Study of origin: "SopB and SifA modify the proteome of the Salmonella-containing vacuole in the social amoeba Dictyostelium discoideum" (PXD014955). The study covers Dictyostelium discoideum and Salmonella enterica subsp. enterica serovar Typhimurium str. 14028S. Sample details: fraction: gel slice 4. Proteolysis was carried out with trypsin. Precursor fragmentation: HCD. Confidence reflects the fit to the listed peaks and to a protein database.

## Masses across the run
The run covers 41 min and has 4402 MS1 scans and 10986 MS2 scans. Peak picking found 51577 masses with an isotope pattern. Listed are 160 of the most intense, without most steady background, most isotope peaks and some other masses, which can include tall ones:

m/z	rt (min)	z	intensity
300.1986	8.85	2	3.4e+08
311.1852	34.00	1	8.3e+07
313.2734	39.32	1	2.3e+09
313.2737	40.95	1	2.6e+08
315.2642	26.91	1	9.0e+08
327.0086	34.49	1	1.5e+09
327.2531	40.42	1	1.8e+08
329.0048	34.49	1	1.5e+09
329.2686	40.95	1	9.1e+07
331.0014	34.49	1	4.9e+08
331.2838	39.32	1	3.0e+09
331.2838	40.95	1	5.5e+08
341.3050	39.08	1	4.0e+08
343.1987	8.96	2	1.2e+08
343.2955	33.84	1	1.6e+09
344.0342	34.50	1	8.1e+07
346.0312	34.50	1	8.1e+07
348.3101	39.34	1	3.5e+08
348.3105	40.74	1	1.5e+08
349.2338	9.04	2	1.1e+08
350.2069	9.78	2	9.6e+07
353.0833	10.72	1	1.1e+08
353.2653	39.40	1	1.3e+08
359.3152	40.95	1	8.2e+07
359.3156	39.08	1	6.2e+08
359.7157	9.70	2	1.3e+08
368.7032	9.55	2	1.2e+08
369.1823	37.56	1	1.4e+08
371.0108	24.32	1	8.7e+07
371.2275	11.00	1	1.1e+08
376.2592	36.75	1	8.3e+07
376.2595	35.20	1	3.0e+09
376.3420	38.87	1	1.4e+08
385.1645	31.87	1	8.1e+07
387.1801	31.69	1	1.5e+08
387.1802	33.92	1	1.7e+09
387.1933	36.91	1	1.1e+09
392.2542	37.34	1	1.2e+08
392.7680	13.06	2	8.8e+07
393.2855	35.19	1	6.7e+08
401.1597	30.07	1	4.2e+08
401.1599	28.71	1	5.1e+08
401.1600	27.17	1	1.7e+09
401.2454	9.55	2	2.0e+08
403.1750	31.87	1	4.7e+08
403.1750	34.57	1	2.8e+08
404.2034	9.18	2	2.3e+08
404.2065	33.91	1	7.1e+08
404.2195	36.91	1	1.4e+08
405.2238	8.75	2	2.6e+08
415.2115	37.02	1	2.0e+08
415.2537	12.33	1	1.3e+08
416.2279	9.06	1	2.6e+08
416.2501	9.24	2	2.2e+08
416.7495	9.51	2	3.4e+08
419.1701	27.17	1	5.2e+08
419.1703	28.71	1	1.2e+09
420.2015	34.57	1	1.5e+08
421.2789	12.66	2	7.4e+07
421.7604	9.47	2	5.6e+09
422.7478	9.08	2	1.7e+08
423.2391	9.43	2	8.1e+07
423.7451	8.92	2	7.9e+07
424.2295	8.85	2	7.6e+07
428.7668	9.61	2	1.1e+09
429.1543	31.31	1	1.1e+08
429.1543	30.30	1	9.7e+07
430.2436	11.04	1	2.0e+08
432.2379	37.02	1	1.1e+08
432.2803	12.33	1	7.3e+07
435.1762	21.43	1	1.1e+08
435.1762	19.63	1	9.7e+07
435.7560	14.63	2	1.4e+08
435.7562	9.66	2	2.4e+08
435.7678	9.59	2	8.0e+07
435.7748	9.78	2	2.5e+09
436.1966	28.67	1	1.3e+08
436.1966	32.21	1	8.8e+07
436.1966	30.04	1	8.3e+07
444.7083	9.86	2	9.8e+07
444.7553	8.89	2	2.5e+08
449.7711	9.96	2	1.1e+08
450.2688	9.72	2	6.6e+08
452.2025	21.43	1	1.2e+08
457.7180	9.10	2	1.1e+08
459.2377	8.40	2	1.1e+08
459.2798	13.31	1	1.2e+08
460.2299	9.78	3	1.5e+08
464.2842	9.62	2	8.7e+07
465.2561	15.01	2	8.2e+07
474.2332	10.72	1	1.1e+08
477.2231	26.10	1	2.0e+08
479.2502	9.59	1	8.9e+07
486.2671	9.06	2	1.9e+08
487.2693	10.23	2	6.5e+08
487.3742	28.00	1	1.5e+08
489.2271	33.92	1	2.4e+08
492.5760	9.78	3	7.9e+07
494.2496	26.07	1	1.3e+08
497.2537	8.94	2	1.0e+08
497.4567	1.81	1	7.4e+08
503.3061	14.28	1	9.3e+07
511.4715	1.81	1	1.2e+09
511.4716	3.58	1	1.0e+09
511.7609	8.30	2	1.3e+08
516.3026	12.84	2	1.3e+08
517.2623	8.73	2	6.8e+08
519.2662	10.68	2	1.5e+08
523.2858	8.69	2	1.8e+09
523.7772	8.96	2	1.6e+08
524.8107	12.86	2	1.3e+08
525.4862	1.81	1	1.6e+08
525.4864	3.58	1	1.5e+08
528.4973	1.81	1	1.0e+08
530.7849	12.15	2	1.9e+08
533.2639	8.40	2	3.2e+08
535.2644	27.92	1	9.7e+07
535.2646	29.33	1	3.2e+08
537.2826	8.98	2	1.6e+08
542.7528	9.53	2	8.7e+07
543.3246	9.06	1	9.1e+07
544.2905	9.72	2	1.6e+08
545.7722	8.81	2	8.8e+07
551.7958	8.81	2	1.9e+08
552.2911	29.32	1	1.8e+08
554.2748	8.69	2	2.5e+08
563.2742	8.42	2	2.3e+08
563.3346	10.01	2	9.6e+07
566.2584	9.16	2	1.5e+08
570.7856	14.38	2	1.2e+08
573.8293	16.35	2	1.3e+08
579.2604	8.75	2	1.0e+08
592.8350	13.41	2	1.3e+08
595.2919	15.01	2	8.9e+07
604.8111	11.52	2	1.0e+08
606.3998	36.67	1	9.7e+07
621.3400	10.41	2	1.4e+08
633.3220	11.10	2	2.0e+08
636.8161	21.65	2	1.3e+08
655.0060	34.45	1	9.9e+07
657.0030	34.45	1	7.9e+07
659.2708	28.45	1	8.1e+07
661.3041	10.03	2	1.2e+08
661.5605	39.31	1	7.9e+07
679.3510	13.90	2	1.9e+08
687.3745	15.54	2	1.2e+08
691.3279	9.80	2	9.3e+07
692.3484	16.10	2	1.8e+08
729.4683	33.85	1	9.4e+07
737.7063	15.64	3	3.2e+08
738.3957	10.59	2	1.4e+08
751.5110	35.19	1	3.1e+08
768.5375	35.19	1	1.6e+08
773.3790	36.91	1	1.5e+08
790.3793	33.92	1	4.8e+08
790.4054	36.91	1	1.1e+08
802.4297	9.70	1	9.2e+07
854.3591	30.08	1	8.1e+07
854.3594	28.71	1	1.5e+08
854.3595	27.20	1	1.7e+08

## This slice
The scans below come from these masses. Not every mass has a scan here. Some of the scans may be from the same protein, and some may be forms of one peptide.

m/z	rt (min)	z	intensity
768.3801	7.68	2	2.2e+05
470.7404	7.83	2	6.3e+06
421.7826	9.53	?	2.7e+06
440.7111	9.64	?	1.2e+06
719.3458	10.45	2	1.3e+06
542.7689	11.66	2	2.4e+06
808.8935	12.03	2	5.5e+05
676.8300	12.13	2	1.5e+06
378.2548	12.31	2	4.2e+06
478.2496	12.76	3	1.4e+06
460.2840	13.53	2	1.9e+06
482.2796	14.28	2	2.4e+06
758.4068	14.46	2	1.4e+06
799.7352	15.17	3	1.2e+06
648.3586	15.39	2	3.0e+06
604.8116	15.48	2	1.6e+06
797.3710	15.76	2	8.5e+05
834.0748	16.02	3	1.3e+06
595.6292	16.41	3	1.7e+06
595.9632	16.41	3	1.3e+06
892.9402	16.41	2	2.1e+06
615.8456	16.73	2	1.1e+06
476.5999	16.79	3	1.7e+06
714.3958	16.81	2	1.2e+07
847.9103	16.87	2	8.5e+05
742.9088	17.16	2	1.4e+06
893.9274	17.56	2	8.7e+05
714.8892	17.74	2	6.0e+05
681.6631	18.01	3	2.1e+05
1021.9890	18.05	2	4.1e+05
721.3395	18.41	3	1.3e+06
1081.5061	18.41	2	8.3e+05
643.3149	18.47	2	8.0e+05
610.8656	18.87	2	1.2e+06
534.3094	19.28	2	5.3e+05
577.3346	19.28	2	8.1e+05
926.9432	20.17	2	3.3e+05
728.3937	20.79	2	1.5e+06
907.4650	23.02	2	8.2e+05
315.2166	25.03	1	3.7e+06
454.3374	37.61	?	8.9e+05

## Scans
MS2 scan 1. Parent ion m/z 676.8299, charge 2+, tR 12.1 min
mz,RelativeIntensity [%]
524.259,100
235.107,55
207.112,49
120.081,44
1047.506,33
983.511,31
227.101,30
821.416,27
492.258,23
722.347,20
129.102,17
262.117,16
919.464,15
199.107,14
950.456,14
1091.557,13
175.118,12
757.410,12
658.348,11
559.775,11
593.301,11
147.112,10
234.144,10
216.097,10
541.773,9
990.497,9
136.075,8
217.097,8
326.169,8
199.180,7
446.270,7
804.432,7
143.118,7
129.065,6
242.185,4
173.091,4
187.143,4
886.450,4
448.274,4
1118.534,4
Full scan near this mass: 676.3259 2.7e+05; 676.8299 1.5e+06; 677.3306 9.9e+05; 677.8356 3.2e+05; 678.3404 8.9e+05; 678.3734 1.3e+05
ID: SFAPEVEM(+15.99)GTLR
Chance of being right: 99%
Protein: SH3 and F-BAR domain-containing protein DDB_G0271676 (DDB_G0271676, Q75JD4)
Annotation: 120.081 = Imm-F | 175.118 = y(1) | 199.107 = int(PE-CO) | 207.112 = a(2) | 217.097 = b(2)-H2O | 227.101 = int(PE) | 235.107 = b(2) | 326.169 = int(PEV) | 446.270 = y(4) | 492.258 = y(9)-CH4SO^2+ | 524.259 = y(9)^2+ | 559.775 = y(10)^2+ | 593.301 = y(5) | 658.348 = y(6)-CH4SO | 722.347 = y(6) | 821.416 = y(7) | 950.456 = y(8) | 983.511 = y(9)-CH4SO | 1047.506 = y(9)

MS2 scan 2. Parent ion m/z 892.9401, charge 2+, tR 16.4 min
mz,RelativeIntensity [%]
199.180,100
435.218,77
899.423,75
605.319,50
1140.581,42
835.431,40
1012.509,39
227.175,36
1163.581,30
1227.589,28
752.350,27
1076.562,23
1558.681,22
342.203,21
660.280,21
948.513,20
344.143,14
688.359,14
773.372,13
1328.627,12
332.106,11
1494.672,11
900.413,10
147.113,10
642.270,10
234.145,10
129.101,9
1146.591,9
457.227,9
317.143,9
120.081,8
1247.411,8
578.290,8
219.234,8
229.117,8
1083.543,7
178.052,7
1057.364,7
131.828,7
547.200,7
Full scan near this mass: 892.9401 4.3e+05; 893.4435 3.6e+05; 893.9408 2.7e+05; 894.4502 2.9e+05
ID: ILDDTSGAIFM(+15.99)GISNSK
Chance of being right: 99%
Protein: PDZ domain-containing protein (sort1, Q54GL5)
Annotation: 120.081 = Imm-F | 129.101 = y(1)-H2O | 147.113 = y(1) | 199.180 = a(2) | 227.175 = b(2) | 229.117 = int(LD) | 234.145 = y(2) | 317.143 = int(TSGA) | 332.106 = int(DDT) | 342.203 = b(3) | 344.143 = int(LDD) | 435.218 = y(4) | 457.227 = b(4) | 605.319 = y(6) | 688.359 = y(7)-CH4SO | 752.350 = y(7) | 773.372 = b(8) | 835.431 = y(8)-CH4SO | 899.423 = y(8) | 948.513 = y(9)-CH4SO | 1012.509 = y(9) | 1076.562 = y(11)-CH4SO | 1083.543 = y(10) | 1140.581 = y(11) | 1227.589 = y(12) | 1328.627 = y(13) | 1558.681 = y(15)

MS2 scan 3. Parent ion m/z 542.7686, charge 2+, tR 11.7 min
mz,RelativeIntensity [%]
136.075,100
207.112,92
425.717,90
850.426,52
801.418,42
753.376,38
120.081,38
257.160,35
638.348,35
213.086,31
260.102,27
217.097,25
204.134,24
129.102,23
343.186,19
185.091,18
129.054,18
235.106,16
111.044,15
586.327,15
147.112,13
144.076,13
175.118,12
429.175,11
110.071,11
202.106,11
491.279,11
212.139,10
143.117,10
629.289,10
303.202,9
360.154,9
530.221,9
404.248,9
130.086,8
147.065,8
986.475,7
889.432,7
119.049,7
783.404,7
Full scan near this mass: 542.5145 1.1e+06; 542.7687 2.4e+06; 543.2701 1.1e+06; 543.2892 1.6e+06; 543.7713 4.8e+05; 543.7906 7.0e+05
ID: AYPDFSTVGK
Chance of being right: 99%
Protein: Dipeptidyl aminopeptidase (DDB_G0275693, Q95UC5)
Annotation: 120.081 = Imm-F | 129.102 = y(1)-H2O | 130.086 = y(1)-NH3 | 136.075 = Imm-Y | 147.112 = y(1) | 185.091 = int(PD-CO) | 204.134 = y(2) | 207.112 = a(2) | 213.086 = int(PD) | 217.097 = b(2)-H2O | 235.106 = b(2) | 303.202 = y(3) | 360.154 = int(PDF) | 404.248 = y(4) | 425.717 = y(8)^2+ | 429.175 = b(4)-H2O | 491.279 = y(5) | 638.348 = y(6) | 753.376 = y(7) | 850.426 = y(8)

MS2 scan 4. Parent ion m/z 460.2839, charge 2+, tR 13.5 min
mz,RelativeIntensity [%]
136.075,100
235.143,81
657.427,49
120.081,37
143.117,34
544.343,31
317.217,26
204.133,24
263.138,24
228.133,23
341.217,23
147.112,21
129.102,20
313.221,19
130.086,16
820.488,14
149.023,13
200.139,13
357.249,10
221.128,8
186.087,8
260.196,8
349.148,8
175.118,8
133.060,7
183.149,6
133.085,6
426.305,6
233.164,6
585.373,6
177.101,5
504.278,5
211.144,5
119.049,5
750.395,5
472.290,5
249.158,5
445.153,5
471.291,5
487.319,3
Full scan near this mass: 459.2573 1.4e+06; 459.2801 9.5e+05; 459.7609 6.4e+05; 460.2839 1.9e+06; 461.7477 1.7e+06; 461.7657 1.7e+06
ID: VYLGGIIGK
Chance of being right: 99%
Protein: Uncharacterized protein (glk, Q54K22)
Annotation: 129.102 = y(1)-H2O | 130.086 = y(1)-NH3 | 136.075 = Imm-Y | 147.112 = y(1) | 204.133 = y(2) | 228.133 = int(LGG) | 235.143 = a(2) | 263.138 = b(2) | 317.217 = y(3) | 341.217 = int(LGGI) | 487.319 = y(5) | 544.343 = y(6) | 657.427 = y(7) | 820.488 = y(8)

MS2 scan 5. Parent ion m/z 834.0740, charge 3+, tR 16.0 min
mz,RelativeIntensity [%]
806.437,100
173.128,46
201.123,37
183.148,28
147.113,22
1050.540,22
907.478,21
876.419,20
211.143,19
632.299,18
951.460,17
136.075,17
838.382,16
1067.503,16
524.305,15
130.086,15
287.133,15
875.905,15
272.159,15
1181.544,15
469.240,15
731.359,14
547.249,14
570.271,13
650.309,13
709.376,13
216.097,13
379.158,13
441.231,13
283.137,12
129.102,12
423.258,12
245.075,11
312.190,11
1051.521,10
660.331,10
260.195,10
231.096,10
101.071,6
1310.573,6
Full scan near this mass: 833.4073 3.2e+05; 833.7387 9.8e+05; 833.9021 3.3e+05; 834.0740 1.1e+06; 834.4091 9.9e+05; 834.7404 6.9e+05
ID: SIASQYVPITEENC(+57.02)TPGQTYIK as its M+1 isotope
Chance of being right: 99%
Protein: PDZ domain-containing protein (sort1, Q54GL5)
Annotation: 101.071 = Imm-Q | 129.102 = y(1)-H2O | 130.086 = y(1)-NH3 | 136.075 = Imm-Y | 147.113 = y(1) | 173.128 = a(2) | 183.148 = int(PI-CO) | 201.123 = b(2) | 211.143 = int(PI) | 216.097 = int(SQ) | 231.096 = int(TE) | 260.195 = y(2) | 272.159 = b(3) | 283.137 = int(PGQ) | 287.133 = int(ASQ) | 312.190 = int(PIT) | 379.158 = int(SQY) | 423.258 = y(3) | 441.231 = int(PITE) | 469.240 = b(5)-H2O | 524.305 = y(4) | 547.249 = int(PGQTY) | 570.271 = int(PITEE) | 632.299 = b(6)-H2O | 650.309 = b(6) | 660.331 = int(PGQTYI) | 709.376 = y(6) | 731.359 = b(7)-H2O | 806.437 = y(7) | 875.905 = y(15)^2+ | 907.478 = y(8) | 1067.503 = y(9) | 1181.544 = y(10) | 1310.573 = y(11)

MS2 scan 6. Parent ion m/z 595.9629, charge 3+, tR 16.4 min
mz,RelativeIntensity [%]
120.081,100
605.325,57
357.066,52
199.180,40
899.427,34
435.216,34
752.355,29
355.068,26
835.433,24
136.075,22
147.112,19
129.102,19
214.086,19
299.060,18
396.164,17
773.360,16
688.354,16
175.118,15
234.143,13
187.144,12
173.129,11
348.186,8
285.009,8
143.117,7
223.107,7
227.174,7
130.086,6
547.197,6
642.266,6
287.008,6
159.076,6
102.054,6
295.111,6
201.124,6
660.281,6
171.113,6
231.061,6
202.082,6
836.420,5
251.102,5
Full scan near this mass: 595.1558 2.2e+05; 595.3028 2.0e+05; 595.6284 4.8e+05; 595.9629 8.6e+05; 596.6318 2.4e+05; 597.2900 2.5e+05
ID: ILDDTSGAIFM(+15.99)GISNSK as its M+1 isotope
Chance of being right: 99%
Protein: PDZ domain-containing protein (sort1, Q54GL5)
Annotation: 120.081 = Imm-F | 129.102 = y(1)-H2O | 130.086 = y(1)-NH3 | 143.117 = int(GI-CO) | 147.112 = y(1) | 171.113 = int(GI) | 173.129 = int(IS-CO) | 199.180 = a(2) | 201.124 = int(IS) | 202.082 = int(SN) | 227.174 = b(2) | 231.061 = int(DD) | 234.143 = y(2) | 295.111 = int(FM(+15.99)) | 348.186 = y(3) | 435.216 = y(4) | 605.325 = y(6) | 688.354 = y(7)-CH4SO | 752.355 = y(7) | 773.360 = b(8) | 899.427 = y(8)

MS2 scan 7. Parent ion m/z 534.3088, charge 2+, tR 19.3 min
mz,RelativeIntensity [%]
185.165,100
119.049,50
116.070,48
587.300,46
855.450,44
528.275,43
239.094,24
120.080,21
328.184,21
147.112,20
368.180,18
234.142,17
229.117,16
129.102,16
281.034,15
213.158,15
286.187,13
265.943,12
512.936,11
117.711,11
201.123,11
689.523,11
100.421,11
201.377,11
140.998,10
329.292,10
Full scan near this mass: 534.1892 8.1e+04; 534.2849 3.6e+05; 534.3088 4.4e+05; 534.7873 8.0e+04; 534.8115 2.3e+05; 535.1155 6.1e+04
ID: VLDLVFFSK
Chance of being right: 85%
Runners-up: something else (15%)
Protein: Fatty acyl-CoA synthetase B (fcsB, Q1ZXQ4)
Annotation: 120.080 = Imm-F | 129.102 = y(1)-H2O | 147.112 = y(1) | 185.165 = a(2) | 201.123 = int(LD-CO) | 213.158 = b(2) | 229.117 = int(LD) | 234.142 = y(2) | 328.184 = b(3) | 528.275 = y(4) | 855.450 = y(7)

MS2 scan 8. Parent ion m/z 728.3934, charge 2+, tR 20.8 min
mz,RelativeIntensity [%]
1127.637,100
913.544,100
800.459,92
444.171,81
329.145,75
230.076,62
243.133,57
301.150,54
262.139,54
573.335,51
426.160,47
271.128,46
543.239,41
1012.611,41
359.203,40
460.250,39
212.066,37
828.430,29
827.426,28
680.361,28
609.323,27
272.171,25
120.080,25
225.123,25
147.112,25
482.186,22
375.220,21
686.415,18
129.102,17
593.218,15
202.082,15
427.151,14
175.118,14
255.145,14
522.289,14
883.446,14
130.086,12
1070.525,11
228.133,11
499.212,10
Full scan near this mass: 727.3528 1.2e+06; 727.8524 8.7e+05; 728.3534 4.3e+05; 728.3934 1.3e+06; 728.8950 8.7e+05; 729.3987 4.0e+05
ID: (+27.99)-SNVDVINIITSPR
Chance of being right: 85%
Runners-up: something else (15%)
Protein: PDZ domain-containing protein (sort1, Q54GL5)
Annotation: 175.118 = y(1) | 202.082 = a(2) | 212.066 = b(2)-H2O | 228.133 = int(IN) | 230.076 = b(2) | 255.145 = y(2)-NH3 | 272.171 = y(2) | 301.150 = a(3) | 329.145 = b(3) | 359.203 = y(3) | 426.160 = b(4)-H2O | 444.171 = b(4) | 460.250 = y(4) | 543.239 = b(5) | 573.335 = y(5) | 686.415 = y(6) | 800.459 = y(7) | 883.446 = b(8) | 913.544 = y(8) | 1012.611 = y(9) | 1127.637 = y(10)

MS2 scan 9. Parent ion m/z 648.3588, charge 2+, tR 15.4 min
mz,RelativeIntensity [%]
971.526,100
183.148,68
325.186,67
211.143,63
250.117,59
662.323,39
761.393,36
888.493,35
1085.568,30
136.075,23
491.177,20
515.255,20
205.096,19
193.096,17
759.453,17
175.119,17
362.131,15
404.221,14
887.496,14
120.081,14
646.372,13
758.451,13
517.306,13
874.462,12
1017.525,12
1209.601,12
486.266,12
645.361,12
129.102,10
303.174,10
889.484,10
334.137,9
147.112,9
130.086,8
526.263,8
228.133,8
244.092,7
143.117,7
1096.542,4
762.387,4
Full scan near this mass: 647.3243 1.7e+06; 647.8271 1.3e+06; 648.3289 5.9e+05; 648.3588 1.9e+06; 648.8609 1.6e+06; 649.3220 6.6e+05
ID: PLNPLVFPNER
Chance of being right: 99%
Protein: Eukaryotic translation initiation factor 2A (eif2a, Q54PV7)
Annotation: 120.081 = Imm-F | 175.119 = y(1) | 183.148 = a(2) | 211.143 = b(2) | 228.133 = int(LN) | 244.092 = int(NE) | 325.186 = b(3) | 486.266 = y(8)^2+ | 515.255 = y(4) | 517.306 = b(5)-H2O | 662.323 = y(5) | 761.393 = y(6) | 971.526 = y(8) | 1085.568 = y(9)

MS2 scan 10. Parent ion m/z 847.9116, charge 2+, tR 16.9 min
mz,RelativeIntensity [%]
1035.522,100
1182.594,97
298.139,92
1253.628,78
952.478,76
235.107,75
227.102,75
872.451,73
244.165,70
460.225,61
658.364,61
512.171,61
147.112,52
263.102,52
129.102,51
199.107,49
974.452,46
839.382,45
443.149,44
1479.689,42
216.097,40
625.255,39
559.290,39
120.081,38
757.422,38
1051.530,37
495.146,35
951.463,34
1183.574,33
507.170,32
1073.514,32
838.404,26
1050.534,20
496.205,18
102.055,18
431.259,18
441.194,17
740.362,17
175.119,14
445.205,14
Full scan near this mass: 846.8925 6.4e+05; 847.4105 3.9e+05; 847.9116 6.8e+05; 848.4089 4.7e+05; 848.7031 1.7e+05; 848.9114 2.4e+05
ID: TNPEAFYDVVVGNNR
Chance of being right: 99%
Protein: Dipeptidyl aminopeptidase (DDB_G0275693, Q95UC5)
Annotation: 102.055 = Imm-E | 120.081 = Imm-F | 175.119 = y(1) | 216.097 = b(2) | 298.139 = int(PEA) | 445.205 = int(PEAF) | 460.225 = y(4) | 496.205 = b(5)-NH3 | 559.290 = y(5) | 658.364 = y(6) | 740.362 = y(13)^2+ | 757.422 = y(7) | 839.382 = parent-NH3^2+ | 872.451 = y(8) | 1035.522 = y(9) | 1182.594 = y(10) | 1253.628 = y(11)

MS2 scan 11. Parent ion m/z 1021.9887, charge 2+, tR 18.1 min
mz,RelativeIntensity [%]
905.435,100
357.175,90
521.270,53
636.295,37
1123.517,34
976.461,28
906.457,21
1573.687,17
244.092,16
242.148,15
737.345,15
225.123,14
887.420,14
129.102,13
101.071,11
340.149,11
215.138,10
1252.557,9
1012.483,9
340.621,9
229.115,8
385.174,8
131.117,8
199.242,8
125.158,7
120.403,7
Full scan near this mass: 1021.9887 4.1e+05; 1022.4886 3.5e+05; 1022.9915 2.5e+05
ID: LQDISSFEFAPATN(+0.98)GGPYK
Chance of being right: 90%
Protein: Eukaryotic translation initiation factor 2A (eif2a, Q54PV7)
Annotation: 101.071 = Imm-Q | 129.102 = y(1)-H2O | 225.123 = b(2)-NH3 | 242.148 = b(2) | 244.092 = int(QD) | 340.149 = b(3)-NH3 | 357.175 = b(3) | 521.270 = y(5) | 636.295 = y(6) | 737.345 = y(7) | 887.420 = y(9)-H2O | 905.435 = y(9) | 976.461 = y(10) | 1123.517 = y(11) | 1252.557 = y(12) | 1573.687 = y(15)

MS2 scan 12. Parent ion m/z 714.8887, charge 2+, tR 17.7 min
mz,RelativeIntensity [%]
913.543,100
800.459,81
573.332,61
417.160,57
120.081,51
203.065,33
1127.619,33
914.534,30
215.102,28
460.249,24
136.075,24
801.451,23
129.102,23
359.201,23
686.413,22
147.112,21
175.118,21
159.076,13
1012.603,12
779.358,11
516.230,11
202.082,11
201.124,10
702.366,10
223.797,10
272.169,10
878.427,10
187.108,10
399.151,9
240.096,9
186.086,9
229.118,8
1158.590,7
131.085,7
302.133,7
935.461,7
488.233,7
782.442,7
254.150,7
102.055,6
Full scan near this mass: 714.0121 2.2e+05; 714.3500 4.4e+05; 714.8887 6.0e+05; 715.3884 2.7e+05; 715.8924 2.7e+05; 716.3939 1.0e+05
Compared with scan 8, this peptide measures about 27.01 Da lighter. Recurring here: scan 8's y(2), y(3), y(4), y(5), y(6), y(7), y(8) and y(9). Shifted by that mass: that scan's b(2) to 203.065, b(3) to 302.133, b(4) to 417.160, b(5) to 516.230.
ID: SN(+0.98)VDVINIITSPR
Chance of being right: 98%
Protein: PDZ domain-containing protein (sort1, Q54GL5)
Annotation: 175.118 = y(1) | 187.108 = int(N(+0.98)V-CO) | 203.065 = b(2) | 215.102 = int(N(+0.98)V) | 272.169 = y(2) | 302.133 = b(3) | 359.201 = y(3) | 399.151 = b(4)-H2O | 417.160 = b(4) | 460.249 = y(4) | 488.233 = a(5) | 516.230 = b(5) | 573.332 = y(5) | 686.413 = y(6) | 782.442 = y(7)-H2O | 800.459 = y(7) | 913.543 = y(8) | 1012.603 = y(9)

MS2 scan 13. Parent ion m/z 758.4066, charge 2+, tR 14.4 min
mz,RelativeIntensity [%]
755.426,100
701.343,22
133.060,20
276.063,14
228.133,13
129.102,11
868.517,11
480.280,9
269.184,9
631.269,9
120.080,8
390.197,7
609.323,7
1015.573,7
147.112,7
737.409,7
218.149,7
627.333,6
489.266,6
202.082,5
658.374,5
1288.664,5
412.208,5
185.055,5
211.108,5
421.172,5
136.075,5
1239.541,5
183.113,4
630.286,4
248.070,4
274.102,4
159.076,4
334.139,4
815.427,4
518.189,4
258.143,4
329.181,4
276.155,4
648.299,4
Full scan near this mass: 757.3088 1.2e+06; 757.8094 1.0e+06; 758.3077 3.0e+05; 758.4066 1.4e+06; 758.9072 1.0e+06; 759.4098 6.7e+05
ID: LNSGEFIPPTAIEK
Chance of being right: 99%
Protein: Eukaryotic translation initiation factor 2A (eif2a, Q54PV7)
Annotation: 120.080 = Imm-F | 129.102 = y(1)-H2O | 147.112 = y(1) | 202.082 = int(NS) | 211.108 = b(2)-NH3 | 228.133 = b(2) | 258.143 = y(2)-H2O | 274.102 = int(SGE) | 276.155 = y(2) | 334.139 = int(GEF) | 421.172 = int(SGEF) | 480.280 = int(PPTAI) | 609.323 = int(PPTAIE) | 630.286 = b(6)-H2O | 631.269 = b(6)-NH3 | 648.299 = b(6) | 658.374 = y(6) | 737.409 = y(7)-H2O | 755.426 = y(7) | 868.517 = y(8) | 1015.573 = y(9) | 1288.664 = y(12)

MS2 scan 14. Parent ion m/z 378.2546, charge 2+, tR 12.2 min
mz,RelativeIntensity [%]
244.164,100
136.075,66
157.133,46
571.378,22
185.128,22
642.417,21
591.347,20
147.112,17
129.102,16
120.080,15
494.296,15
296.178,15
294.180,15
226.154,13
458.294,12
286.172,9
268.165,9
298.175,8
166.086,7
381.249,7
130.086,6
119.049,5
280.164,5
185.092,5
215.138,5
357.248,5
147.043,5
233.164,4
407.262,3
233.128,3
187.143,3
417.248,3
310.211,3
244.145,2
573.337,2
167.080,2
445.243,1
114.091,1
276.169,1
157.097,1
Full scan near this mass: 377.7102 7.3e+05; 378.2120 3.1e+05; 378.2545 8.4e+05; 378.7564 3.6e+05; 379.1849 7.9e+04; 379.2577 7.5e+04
ID: LAITIPK
Chance of being right: 99%
Protein: Gp138 (GP138C, O96070)
Annotation: 129.102 = y(1)-H2O | 130.086 = y(1)-NH3 | 147.112 = y(1) | 157.133 = a(2) | 185.128 = b(2) | 187.143 = int(IT-CO) | 215.138 = int(IT) | 226.154 = y(2)-H2O | 244.164 = y(2) | 268.165 = int(AIT-H2O) | 286.172 = int(AIT) | 357.248 = y(3) | 381.249 = b(4)-H2O | 458.294 = y(4) | 571.378 = y(5) | 642.417 = y(6)

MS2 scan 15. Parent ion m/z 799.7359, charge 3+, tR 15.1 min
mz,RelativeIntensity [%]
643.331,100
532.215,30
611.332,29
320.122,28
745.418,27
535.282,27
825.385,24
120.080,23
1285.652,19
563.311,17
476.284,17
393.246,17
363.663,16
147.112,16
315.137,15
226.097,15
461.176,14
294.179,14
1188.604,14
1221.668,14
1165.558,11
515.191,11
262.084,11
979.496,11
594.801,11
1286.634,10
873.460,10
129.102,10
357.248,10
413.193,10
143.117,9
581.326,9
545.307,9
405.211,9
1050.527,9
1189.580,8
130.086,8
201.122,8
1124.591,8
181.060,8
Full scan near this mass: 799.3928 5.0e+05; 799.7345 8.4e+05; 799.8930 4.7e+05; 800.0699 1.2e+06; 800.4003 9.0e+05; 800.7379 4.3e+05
ID: NM(+15.99)QAAPPVVTSPPAM(+15.99)GAPLPSGFK
Chance of being right: 90%
Protein: Eukaryotic translation initiation factor 2A (eif2a, Q54PV7)
Annotation: 120.080 = Imm-F | 129.102 = y(1)-H2O | 130.086 = y(1)-NH3 | 147.112 = y(1) | 201.122 = int(VT) | 262.084 = b(2) | 294.179 = y(2) | 393.246 = int(PPVV) | 461.176 = b(4) | 515.191 = b(5)-NH3 | 532.215 = b(5) | 535.282 = y(5) | 581.326 = int(PPVVTS) | 594.801 = y(12)^2+ | 611.332 = y(13)-CH4SO^2+ | 643.331 = y(13)^2+ | 745.418 = y(7) | 825.385 = b(8) | 1188.604 = y(12) | 1285.652 = y(13)

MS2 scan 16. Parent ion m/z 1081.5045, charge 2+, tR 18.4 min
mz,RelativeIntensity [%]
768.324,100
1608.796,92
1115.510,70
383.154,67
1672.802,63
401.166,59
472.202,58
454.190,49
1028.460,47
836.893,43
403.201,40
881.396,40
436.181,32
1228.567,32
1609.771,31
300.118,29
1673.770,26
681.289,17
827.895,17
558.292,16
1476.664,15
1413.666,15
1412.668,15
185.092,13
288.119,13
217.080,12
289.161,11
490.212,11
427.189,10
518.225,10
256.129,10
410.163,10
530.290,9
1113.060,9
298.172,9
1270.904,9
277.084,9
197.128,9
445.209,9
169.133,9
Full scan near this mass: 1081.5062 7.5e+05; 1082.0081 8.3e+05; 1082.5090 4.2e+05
ID: DTTTAPVTM(+15.99)LSFISYDNGGR
Chance of being right: 99%
Protein: PDZ domain-containing protein (sort1, Q54GL5)
Annotation: 169.133 = int(PV-CO) | 197.128 = int(PV) | 217.080 = b(2) | 289.161 = y(3) | 298.172 = int(PVT) | 300.118 = b(3)-H2O | 401.166 = b(4)-H2O | 403.201 = y(4) | 445.209 = int(PVTM(+15.99)) | 472.202 = b(5)-H2O | 490.212 = b(5) | 518.225 = y(5) | 558.292 = int(PVTM(+15.99)L) | 681.289 = y(6) | 768.324 = y(7) | 827.895 = y(15)-H2O^2+ | 836.893 = y(15)^2+ | 881.396 = y(8) | 1028.460 = y(9) | 1115.510 = y(10) | 1228.567 = y(11) | 1412.668 = y(13)-CH4SO | 1413.666 = y(13)-CH4SO isotope | 1476.664 = y(13) | 1608.796 = y(15)-CH4SO | 1672.802 = y(15)

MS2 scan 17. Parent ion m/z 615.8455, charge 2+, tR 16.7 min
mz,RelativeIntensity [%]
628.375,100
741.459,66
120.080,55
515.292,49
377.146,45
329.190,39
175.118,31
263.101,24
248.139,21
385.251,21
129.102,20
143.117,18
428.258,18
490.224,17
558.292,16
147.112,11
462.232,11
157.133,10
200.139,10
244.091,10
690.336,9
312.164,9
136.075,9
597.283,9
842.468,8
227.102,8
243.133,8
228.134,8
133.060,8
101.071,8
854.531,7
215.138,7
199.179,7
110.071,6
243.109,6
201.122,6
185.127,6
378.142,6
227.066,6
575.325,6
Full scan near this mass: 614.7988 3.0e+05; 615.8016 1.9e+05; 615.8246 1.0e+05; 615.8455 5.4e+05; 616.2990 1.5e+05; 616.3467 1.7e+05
ID: FDNLILSVPGR
Chance of being right: 99%
Protein: ABC transporter F family member 4 (abcF4, Q8T6B4)
Annotation: 120.080 = Imm-F | 175.118 = y(1) | 200.139 = int(NL-CO) | 201.122 = int(LS) | 228.134 = int(NL) | 263.101 = b(2) | 312.164 = y(3)-NH3 | 329.190 = y(3) | 377.146 = b(3) | 428.258 = y(4) | 462.232 = a(4) | 490.224 = b(4) | 515.292 = y(5) | 628.375 = y(6) | 741.459 = y(7) | 854.531 = y(8)

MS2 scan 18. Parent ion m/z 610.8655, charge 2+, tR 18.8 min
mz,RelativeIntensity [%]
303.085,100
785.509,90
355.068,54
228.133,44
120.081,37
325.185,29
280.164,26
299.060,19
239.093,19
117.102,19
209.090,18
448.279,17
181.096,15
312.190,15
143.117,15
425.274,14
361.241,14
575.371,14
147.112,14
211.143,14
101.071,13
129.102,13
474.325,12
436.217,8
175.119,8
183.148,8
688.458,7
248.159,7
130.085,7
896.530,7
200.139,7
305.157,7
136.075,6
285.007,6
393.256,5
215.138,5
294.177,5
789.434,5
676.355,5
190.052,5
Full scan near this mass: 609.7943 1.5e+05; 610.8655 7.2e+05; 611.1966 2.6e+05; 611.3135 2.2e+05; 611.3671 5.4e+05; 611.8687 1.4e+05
ID: (-17.03)-QPVQPITILTK
Chance of being right: 99%
Protein: mRNA-decapping enzyme 2 (dcp2, Q54R87)
Annotation: 101.071 = Imm-Q | 129.102 = y(1)-H2O | 130.085 = y(1)-NH3 | 147.112 = y(1) | 181.096 = a(2) | 209.090 = b(2) | 248.159 = y(2) | 280.164 = a(3) | 294.177 = int(PIT-H2O) | 312.190 = int(PIT) | 325.185 = int(PVQ) | 361.241 = y(3) | 393.256 = y(7)^2+ | 425.274 = int(PITI) | 436.217 = b(4) | 448.279 = y(8)-H2O^2+ | 474.325 = y(4) | 575.371 = y(5) | 688.458 = y(6) | 785.509 = y(7) | 896.530 = y(8)-NH3

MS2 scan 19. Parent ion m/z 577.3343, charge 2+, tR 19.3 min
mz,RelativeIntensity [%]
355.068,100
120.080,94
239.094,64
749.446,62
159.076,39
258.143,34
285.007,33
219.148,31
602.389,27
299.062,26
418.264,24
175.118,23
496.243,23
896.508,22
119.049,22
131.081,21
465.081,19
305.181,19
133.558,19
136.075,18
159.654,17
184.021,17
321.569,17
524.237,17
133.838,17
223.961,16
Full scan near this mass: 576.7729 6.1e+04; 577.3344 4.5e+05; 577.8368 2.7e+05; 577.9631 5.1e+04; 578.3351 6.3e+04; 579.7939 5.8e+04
ID: SAVFFAILASK
Chance of being right: 99%
Protein: PDZ domain-containing protein (sort1, Q54GL5)
Annotation: 120.080 = Imm-F | 131.081 = a(2) | 159.076 = b(2) | 258.143 = b(3) | 305.181 = y(3) | 418.264 = y(4) | 602.389 = y(6) | 749.446 = y(7) | 896.508 = y(8)

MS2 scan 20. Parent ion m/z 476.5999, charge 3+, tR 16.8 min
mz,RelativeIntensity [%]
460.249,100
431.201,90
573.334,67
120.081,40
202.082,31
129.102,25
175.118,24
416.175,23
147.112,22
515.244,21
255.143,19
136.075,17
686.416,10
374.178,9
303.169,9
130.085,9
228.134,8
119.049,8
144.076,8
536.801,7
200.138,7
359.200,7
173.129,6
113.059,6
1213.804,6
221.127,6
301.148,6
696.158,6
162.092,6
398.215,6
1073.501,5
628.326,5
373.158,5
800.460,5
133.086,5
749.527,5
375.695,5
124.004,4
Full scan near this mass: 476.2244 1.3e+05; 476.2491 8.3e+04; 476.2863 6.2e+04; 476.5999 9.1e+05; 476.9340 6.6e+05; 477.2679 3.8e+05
Compared with scan 12, this peptide measures about 0.98 Da lighter. Recurring here: scan 12's y(1), y(3), y(4), y(5), y(6) and y(7). Moved by the same mass: scan 12's b(2) to 202.082, b(3) to 301.148, b(4) to 416.175, b(5) to 515.244.
ID: SNVDVINIITSPR
Chance of being right: 99%
Protein: PDZ domain-containing protein (sort1, Q54GL5)
Annotation: 175.118 = y(1) | 200.138 = int(IN-CO) | 202.082 = b(2) | 228.134 = int(IN) | 255.143 = y(2)-NH3 | 301.148 = b(3) | 359.200 = y(3) | 416.175 = b(4) | 460.249 = y(4) | 515.244 = b(5) | 573.334 = y(5) | 628.326 = b(6) | 686.416 = y(6) | 800.460 = y(7)

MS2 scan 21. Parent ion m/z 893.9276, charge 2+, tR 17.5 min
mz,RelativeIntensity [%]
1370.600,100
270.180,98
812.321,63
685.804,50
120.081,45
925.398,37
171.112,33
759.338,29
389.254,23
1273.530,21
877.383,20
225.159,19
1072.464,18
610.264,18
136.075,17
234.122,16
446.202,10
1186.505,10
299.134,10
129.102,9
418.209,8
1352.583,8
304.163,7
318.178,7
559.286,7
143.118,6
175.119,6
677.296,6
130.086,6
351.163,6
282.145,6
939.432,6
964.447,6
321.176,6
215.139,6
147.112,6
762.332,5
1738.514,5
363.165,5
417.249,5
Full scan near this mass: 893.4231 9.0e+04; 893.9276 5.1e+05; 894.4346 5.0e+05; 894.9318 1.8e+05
ID: IGVFPSNFISDSSDSSK
Chance of being right: 99%
Protein: SH3 and F-BAR domain-containing protein DDB_G0271676 (DDB_G0271676, Q75JD4)
Annotation: 120.081 = Imm-F | 129.102 = y(1)-H2O | 130.086 = y(1)-NH3 | 143.118 = a(2) | 147.112 = y(1) | 171.112 = b(2) | 270.180 = b(3) | 299.134 = int(PSN) | 304.163 = int(GVF) | 321.176 = y(3) | 389.254 = a(4) | 417.249 = b(4) | 446.202 = int(FPSN) | 559.286 = int(PSNFI) | 610.264 = y(6) | 677.296 = y(13)-NH3^2+ | 685.804 = y(13)^2+ | 759.338 = y(14)^2+ | 812.321 = y(8) | 925.398 = y(9) | 1072.464 = y(10) | 1186.505 = y(11) | 1352.583 = y(13)-H2O | 1370.600 = y(13)

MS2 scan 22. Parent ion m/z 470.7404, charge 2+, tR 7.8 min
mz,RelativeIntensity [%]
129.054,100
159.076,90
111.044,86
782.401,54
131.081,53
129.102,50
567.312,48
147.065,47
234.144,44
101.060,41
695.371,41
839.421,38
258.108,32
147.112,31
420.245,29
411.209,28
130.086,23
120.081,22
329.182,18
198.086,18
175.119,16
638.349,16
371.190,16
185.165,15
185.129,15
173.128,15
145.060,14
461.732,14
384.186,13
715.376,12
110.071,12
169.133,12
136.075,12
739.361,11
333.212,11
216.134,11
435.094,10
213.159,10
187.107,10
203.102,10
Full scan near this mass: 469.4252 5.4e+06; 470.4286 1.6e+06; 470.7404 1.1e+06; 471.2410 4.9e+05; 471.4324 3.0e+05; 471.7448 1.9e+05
ID: TGSGAFSVSK
Chance of being right: 99%
Protein: PDZ domain-containing protein (sort1, Q54GL5)
Annotation: 120.081 = Imm-F | 129.102 = y(1)-H2O | 130.086 = y(1)-NH3 | 131.081 = a(2) | 145.060 = int(GS) | 147.112 = y(1) | 159.076 = b(2) | 187.107 = int(SV) | 216.134 = y(2)-H2O | 234.144 = y(2) | 333.212 = y(3) | 411.209 = y(9)-H2O^2+ | 420.245 = y(4) | 461.732 = parent-H2O^2+ | 567.312 = y(5) | 638.349 = y(6) | 695.371 = y(7) | 782.401 = y(8) | 839.421 = y(9)

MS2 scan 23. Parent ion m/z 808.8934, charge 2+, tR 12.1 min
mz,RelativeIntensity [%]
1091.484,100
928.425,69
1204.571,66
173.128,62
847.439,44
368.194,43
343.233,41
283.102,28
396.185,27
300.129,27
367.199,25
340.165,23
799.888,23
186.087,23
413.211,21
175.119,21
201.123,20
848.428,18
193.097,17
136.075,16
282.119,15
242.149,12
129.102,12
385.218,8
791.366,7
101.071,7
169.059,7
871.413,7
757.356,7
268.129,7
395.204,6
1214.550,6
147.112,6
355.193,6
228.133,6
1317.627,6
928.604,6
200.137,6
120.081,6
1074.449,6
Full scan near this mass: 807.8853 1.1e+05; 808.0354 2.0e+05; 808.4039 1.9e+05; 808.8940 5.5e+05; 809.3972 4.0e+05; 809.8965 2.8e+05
ID: QGNIIYGNAGYYQR
Chance of being right: 99%
Protein: PDZ domain-containing protein (sort1, Q54GL5)
Annotation: 101.071 = a(1) | 136.075 = Imm-Y | 169.059 = b(2)-NH3 | 175.119 = y(1) | 186.087 = b(2) | 200.137 = int(NI-CO) | 228.133 = int(NI) | 282.119 = b(3)-H2O | 283.102 = b(3)-NH3 | 300.129 = b(3) | 385.218 = a(4) | 395.204 = b(4)-H2O | 396.185 = b(4)-NH3 | 413.211 = b(4) | 757.356 = y(6) | 799.888 = parent-H2O^2+ | 928.425 = y(8) | 1091.484 = y(9) | 1204.571 = y(10)

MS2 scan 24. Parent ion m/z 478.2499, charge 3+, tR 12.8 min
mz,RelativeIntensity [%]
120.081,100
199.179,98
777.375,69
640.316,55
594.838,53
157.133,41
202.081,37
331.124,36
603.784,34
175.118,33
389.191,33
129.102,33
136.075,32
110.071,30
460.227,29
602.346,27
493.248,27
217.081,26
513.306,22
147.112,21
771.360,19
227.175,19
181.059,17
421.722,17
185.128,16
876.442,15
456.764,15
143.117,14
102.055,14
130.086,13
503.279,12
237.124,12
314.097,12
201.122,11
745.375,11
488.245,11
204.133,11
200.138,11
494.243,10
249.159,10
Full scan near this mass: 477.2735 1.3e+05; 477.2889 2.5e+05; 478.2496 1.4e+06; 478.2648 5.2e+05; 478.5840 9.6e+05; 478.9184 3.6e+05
ID: LISNEVHFFNGR
Chance of being right: 99%
Protein: Eukaryotic translation initiation factor 2A (eif2a, Q54PV7)
Annotation: 102.055 = Imm-E | 110.071 = Imm-H | 120.081 = Imm-F | 175.118 = y(1) | 199.179 = a(2) | 201.122 = int(IS) | 202.081 = int(SN) | 227.175 = b(2) | 331.124 = int(SNE) | 389.191 = y(6)^2+ | 493.248 = y(4) | 494.243 = y(8)-H2O^2+ | 603.784 = y(10)^2+ | 640.316 = y(5) | 777.375 = y(6) | 876.442 = y(7)

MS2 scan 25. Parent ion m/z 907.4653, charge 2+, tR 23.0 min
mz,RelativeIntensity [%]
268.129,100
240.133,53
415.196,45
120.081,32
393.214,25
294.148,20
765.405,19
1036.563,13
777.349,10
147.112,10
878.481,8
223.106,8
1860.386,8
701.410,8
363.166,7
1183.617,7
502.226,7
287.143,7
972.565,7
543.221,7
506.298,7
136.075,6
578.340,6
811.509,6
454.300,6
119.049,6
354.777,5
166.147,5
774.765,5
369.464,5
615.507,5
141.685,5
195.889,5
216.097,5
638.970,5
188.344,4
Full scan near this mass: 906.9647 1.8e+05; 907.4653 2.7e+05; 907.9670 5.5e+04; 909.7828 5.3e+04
ID: no reliable match

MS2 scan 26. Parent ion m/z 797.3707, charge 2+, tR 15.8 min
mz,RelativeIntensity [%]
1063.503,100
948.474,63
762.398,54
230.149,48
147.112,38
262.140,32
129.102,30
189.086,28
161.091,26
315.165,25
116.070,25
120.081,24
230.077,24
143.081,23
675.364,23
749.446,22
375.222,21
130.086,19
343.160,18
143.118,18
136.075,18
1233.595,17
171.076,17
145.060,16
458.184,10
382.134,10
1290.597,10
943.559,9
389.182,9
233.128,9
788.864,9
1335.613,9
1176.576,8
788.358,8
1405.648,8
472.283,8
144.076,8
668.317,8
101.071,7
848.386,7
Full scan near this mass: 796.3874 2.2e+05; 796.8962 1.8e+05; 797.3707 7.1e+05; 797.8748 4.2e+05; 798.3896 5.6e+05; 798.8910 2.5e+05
ID: STN(+0.98)GGIDWSSNVLDK
Chance of being right: 98%
Protein: PDZ domain-containing protein (sort1, Q54GL5)
Annotation: 129.102 = y(1)-H2O | 130.086 = y(1)-NH3 | 147.112 = y(1) | 161.091 = a(2) | 171.076 = b(2)-H2O | 189.086 = b(2) | 230.077 = int(N(+0.98)GG) | 262.140 = y(2) | 343.160 = int(N(+0.98)GGI) | 375.222 = y(3) | 675.364 = y(6) | 762.398 = y(7) | 788.358 = parent-H2O^2+ | 788.864 = parent-NH3^2+ | 948.474 = y(8) | 1063.503 = y(9) | 1176.576 = y(10) | 1233.595 = y(11) | 1405.648 = y(13)

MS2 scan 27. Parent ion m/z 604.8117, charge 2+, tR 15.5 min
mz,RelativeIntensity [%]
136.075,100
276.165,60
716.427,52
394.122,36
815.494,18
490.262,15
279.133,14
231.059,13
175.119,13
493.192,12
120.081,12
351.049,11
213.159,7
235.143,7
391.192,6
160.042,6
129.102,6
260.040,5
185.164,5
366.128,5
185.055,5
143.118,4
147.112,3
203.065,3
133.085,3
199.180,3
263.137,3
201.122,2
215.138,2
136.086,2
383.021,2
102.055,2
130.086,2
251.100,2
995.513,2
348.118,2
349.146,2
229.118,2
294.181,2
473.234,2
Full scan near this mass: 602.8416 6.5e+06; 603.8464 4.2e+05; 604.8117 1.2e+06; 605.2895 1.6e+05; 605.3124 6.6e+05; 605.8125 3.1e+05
ID: DDYVLIVDTR
Chance of being right: 99%
Protein: PDZ domain-containing protein (sort1, Q54GL5)
Annotation: 136.075 = Imm-Y | 175.119 = y(1) | 185.164 = int(VL-CO) | 203.065 = a(2) | 213.159 = int(VL) | 231.059 = b(2) | 235.143 = int(YV-CO) | 263.137 = int(YV) | 276.165 = y(2) | 366.128 = a(3) | 391.192 = y(3) | 394.122 = b(3) | 473.234 = y(4)-NH3 | 490.262 = y(4) | 493.192 = b(4) | 716.427 = y(6) | 815.494 = y(7)

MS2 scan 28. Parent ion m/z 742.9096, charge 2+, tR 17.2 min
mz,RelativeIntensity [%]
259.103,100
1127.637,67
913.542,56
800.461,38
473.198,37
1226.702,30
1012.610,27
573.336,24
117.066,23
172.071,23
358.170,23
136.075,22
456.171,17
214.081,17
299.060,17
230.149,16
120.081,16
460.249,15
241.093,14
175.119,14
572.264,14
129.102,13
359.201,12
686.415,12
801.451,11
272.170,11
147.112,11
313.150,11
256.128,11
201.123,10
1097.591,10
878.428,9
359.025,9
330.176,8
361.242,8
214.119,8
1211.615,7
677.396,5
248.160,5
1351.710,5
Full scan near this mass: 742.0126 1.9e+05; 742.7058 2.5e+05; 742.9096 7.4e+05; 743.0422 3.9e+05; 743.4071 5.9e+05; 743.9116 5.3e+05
Against scan 20, this peptide measures about 57.03 Da heavier. Recurring here: that scan's y(1), y(3), y(4), y(5), y(6) and y(7). Shifted by that mass: that scan's b(2) to 259.103, b(3) to 358.170, b(4) to 473.198, b(5) to 572.264.
ID: (+57.02)-SNVDVINIITSPR
Chance of being right: 75%
Runners-up: something else (25%)
Protein: PDZ domain-containing protein (sort1, Q54GL5), if the peptide is right
Annotation: 117.066 = a(1) | 175.119 = y(1) | 214.119 = int(NV) | 241.093 = b(2)-H2O | 259.103 = b(2) | 272.170 = y(2) | 330.176 = a(3) | 358.170 = b(3) | 359.201 = y(3) | 456.171 = b(4)-NH3 | 460.249 = y(4) | 473.198 = b(4) | 572.264 = b(5) | 573.336 = y(5) | 686.415 = y(6) | 800.461 = y(7) | 913.542 = y(8) | 1012.610 = y(9) | 1127.637 = y(10) | 1226.702 = y(11)

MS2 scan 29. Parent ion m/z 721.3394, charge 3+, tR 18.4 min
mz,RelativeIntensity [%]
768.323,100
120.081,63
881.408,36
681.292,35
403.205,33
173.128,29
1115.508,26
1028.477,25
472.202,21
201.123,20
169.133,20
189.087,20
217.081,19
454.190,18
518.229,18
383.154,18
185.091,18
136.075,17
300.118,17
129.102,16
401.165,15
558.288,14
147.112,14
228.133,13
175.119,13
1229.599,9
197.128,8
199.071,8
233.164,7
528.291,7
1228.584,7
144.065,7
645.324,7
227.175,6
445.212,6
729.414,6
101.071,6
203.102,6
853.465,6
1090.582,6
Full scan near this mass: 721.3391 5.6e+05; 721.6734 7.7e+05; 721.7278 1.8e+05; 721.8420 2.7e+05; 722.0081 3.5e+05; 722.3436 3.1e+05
The same neutral mass as scan 16, at another charge and at about the same time. Shared peaks include scan 16's y(4), y(5), y(6), y(7), y(8), y(9), y(10) and y(11).
ID: DTTTAPVTM(+15.99)LSFISYDNGGR
Chance of being right: 99%
Protein: PDZ domain-containing protein (sort1, Q54GL5)
Annotation: 120.081 = Imm-F | 136.075 = Imm-Y | 169.133 = int(PV-CO) | 173.128 = int(VT-CO) | 175.119 = y(1) | 185.091 = int(TT-H2O) | 189.087 = a(2) | 197.128 = int(PV) | 199.071 = b(2)-H2O | 201.123 = int(VT) | 203.102 = int(TT) | 217.081 = b(2) | 300.118 = b(3)-H2O | 401.165 = b(4)-H2O | 403.205 = y(4) | 445.212 = int(PVTM(+15.99)) | 472.202 = b(5)-H2O | 518.229 = y(5) | 645.324 = int(PVTM(+15.99)LS) | 681.292 = y(6) | 768.323 = y(7) | 881.408 = y(8) | 1028.477 = y(9) | 1115.508 = y(10) | 1228.584 = y(11)

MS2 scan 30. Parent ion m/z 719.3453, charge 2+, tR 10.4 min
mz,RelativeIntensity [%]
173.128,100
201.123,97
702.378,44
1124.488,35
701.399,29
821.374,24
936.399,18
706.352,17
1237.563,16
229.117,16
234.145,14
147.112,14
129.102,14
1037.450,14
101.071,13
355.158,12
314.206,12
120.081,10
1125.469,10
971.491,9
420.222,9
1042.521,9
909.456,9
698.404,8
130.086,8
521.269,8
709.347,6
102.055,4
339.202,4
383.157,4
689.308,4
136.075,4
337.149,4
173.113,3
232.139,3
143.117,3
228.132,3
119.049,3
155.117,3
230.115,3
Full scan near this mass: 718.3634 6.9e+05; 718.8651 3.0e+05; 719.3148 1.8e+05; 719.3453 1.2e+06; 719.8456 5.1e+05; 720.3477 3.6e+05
ID: TVLSTDN(+0.98)GQTWSK
Chance of being right: 98%
Protein: PDZ domain-containing protein (sort1, Q54GL5)
Annotation: 101.071 = Imm-Q | 129.102 = y(1)-H2O | 130.086 = y(1)-NH3 | 147.112 = y(1) | 173.128 = a(2) | 201.123 = b(2) | 230.115 = int(QT) | 234.145 = y(2) | 314.206 = b(3) | 420.222 = y(3) | 521.269 = y(4) | 706.352 = y(6) | 821.374 = y(7) | 936.399 = y(8) | 1037.450 = y(9) | 1124.488 = y(10) | 1237.563 = y(11)

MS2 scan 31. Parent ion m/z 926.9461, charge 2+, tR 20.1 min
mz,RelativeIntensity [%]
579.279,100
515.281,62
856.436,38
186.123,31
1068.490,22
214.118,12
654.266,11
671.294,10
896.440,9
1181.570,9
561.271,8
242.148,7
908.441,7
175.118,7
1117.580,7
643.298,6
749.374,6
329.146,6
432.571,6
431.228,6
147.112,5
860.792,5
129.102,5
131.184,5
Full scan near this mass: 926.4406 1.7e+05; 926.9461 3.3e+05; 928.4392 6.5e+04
ID: NVDDNILGDFGIPTM(+15.99)SK as its M+1 isotope
Chance of being right: 99%
Protein: Uncharacterized protein (glk, Q54K22)
Annotation: 129.102 = y(1)-H2O | 147.112 = y(1) | 186.123 = a(2) | 214.118 = b(2) | 329.146 = b(3) | 515.281 = y(5)-CH4SO | 561.271 = y(5)-H2O | 579.279 = y(5) | 643.298 = a(6) | 654.266 = b(6)-NH3 | 671.294 = b(6) | 749.374 = y(7) | 896.440 = y(8) | 1068.490 = y(10) | 1117.580 = y(11)-CH4SO | 1181.570 = y(11)

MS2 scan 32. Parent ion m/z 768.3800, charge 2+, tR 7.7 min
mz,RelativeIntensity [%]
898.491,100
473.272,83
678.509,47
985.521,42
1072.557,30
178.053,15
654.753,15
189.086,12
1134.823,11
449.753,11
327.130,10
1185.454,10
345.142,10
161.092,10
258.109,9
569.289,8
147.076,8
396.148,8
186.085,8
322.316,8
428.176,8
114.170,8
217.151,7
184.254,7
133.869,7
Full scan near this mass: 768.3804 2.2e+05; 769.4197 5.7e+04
ID: TSSSTSSPSIQPQTK
Chance of being right: 90%
Protein: PBZ-type domain-containing protein (DDB_G0293866, Q54B72)
Annotation: 161.092 = a(2) | 189.086 = b(2) | 258.109 = b(3)-H2O | 345.142 = b(4)-H2O | 449.753 = y(8)^2+ | 473.272 = y(4) | 898.491 = y(8) | 985.521 = y(9) | 1072.557 = y(10)

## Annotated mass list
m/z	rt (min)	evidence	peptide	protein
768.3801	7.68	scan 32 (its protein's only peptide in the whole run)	TSSSTSSPSIQPQTK	PBZ-type domain-containing protein (Q54B72) (rests on one peptide)
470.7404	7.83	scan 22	TGSGAFSVSK	sort1
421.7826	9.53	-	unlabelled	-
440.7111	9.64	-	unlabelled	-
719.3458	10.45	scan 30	TVLSTDN(+0.98)GQTWSK	sort1
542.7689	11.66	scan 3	AYPDFSTVGK	Dipeptidyl aminopeptidase (Q95UC5)
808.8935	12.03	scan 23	QGNIIYGNAGYYQR	sort1
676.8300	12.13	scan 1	SFAPEVEM(+15.99)GTLR	DDB_G0271676
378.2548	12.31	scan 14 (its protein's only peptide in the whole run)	LAITIPK	GP138C (rests on one peptide)
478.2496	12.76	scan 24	LISNEVHFFNGR	eif2a
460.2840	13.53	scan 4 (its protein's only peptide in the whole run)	VYLGGIIGK	glk (rests on one peptide)
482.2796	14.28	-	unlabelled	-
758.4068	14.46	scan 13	LNSGEFIPPTAIEK	eif2a
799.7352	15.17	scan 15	NM(+15.99)QAAPPVVTSPPAM(+15.99)GAPLPSGFK	eif2a
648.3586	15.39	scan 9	PLNPLVFPNER	eif2a
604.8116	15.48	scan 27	DDYVLIVDTR	sort1
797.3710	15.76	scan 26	STN(+0.98)GGIDWSSNVLDK	sort1
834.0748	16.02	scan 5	SIASQYVPITEENC(+57.02)TPGQTYIK as its M+1 isotope	sort1
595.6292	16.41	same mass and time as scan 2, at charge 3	ILDDTSGAIFM(+15.99)GISNSK	sort1
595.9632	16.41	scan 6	ILDDTSGAIFM(+15.99)GISNSK as its M+1 isotope	sort1
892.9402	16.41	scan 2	ILDDTSGAIFM(+15.99)GISNSK	sort1
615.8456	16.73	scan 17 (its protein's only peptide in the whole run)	FDNLILSVPGR	abcF4 (rests on one peptide)
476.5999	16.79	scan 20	SNVDVINIITSPR	sort1
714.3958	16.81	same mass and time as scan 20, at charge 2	SNVDVINIITSPR	sort1
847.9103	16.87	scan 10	TNPEAFYDVVVGNNR	Dipeptidyl aminopeptidase (Q95UC5)
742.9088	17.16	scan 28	(+57.02)-SNVDVINIITSPR (uncertain)	sort1, if the peptide is right
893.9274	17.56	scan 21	IGVFPSNFISDSSDSSK	DDB_G0271676
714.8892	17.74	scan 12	SN(+0.98)VDVINIITSPR	sort1
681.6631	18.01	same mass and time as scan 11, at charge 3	LQDISSFEFAPATN(+0.98)GGPYK	eif2a
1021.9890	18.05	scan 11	LQDISSFEFAPATN(+0.98)GGPYK	eif2a
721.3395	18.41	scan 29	DTTTAPVTM(+15.99)LSFISYDNGGR	sort1
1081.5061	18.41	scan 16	DTTTAPVTM(+15.99)LSFISYDNGGR	sort1
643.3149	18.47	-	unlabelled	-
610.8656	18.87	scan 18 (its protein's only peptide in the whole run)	(-17.03)-QPVQPITILTK	dcp2 (rests on one peptide)
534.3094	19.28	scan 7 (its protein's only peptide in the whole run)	VLDLVFFSK	fcsB (rests on one peptide)
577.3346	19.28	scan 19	SAVFFAILASK	sort1
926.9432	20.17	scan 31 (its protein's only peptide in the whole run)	NVDDNILGDFGIPTM(+15.99)SK as its M+1 isotope	glk (rests on one peptide)
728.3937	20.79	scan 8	(+27.99)-SNVDVINIITSPR	sort1
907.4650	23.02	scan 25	unlabelled	-
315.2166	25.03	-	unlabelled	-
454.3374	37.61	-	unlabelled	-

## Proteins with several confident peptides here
- Scans 1 and 21: 2 peptides of SH3 and F-BAR domain-containing protein DDB_G0271676 (DDB_G0271676, Q75JD4). These scans cover residues 58-69 and 455-471 of its 533 residues.
- Scans 2, 5, 6, 8, 12, 16, 19, 20, 22, 23, 26, 27, 29 and 30: 10 peptides of PDZ domain-containing protein (sort1, Q54GL5). These scans cover residues 45-54, 62-90, 188-208, 279-295, 354-373, 442-454, 502-514 and 631-652 of its 771 residues. Scan 28 may belong here too.
- Scans 3 and 10: 2 peptides of Dipeptidyl aminopeptidase (DDB_G0275693, Q95UC5). These scans cover residues 580-589 and 644-658 of its 700 residues.
- Scans 4 and 31: 2 peptides of Uncharacterized protein (glk, Q54K22). These scans cover residues 235-243 and 453-469 of its 596 residues.
- Scans 9, 11, 13, 15 and 24: 5 peptides of Eukaryotic translation initiation factor 2A (eif2a, Q54PV7). These scans cover residues 187-198, 209-227, 451-461, 487-510 and 577-590 of its 608 residues.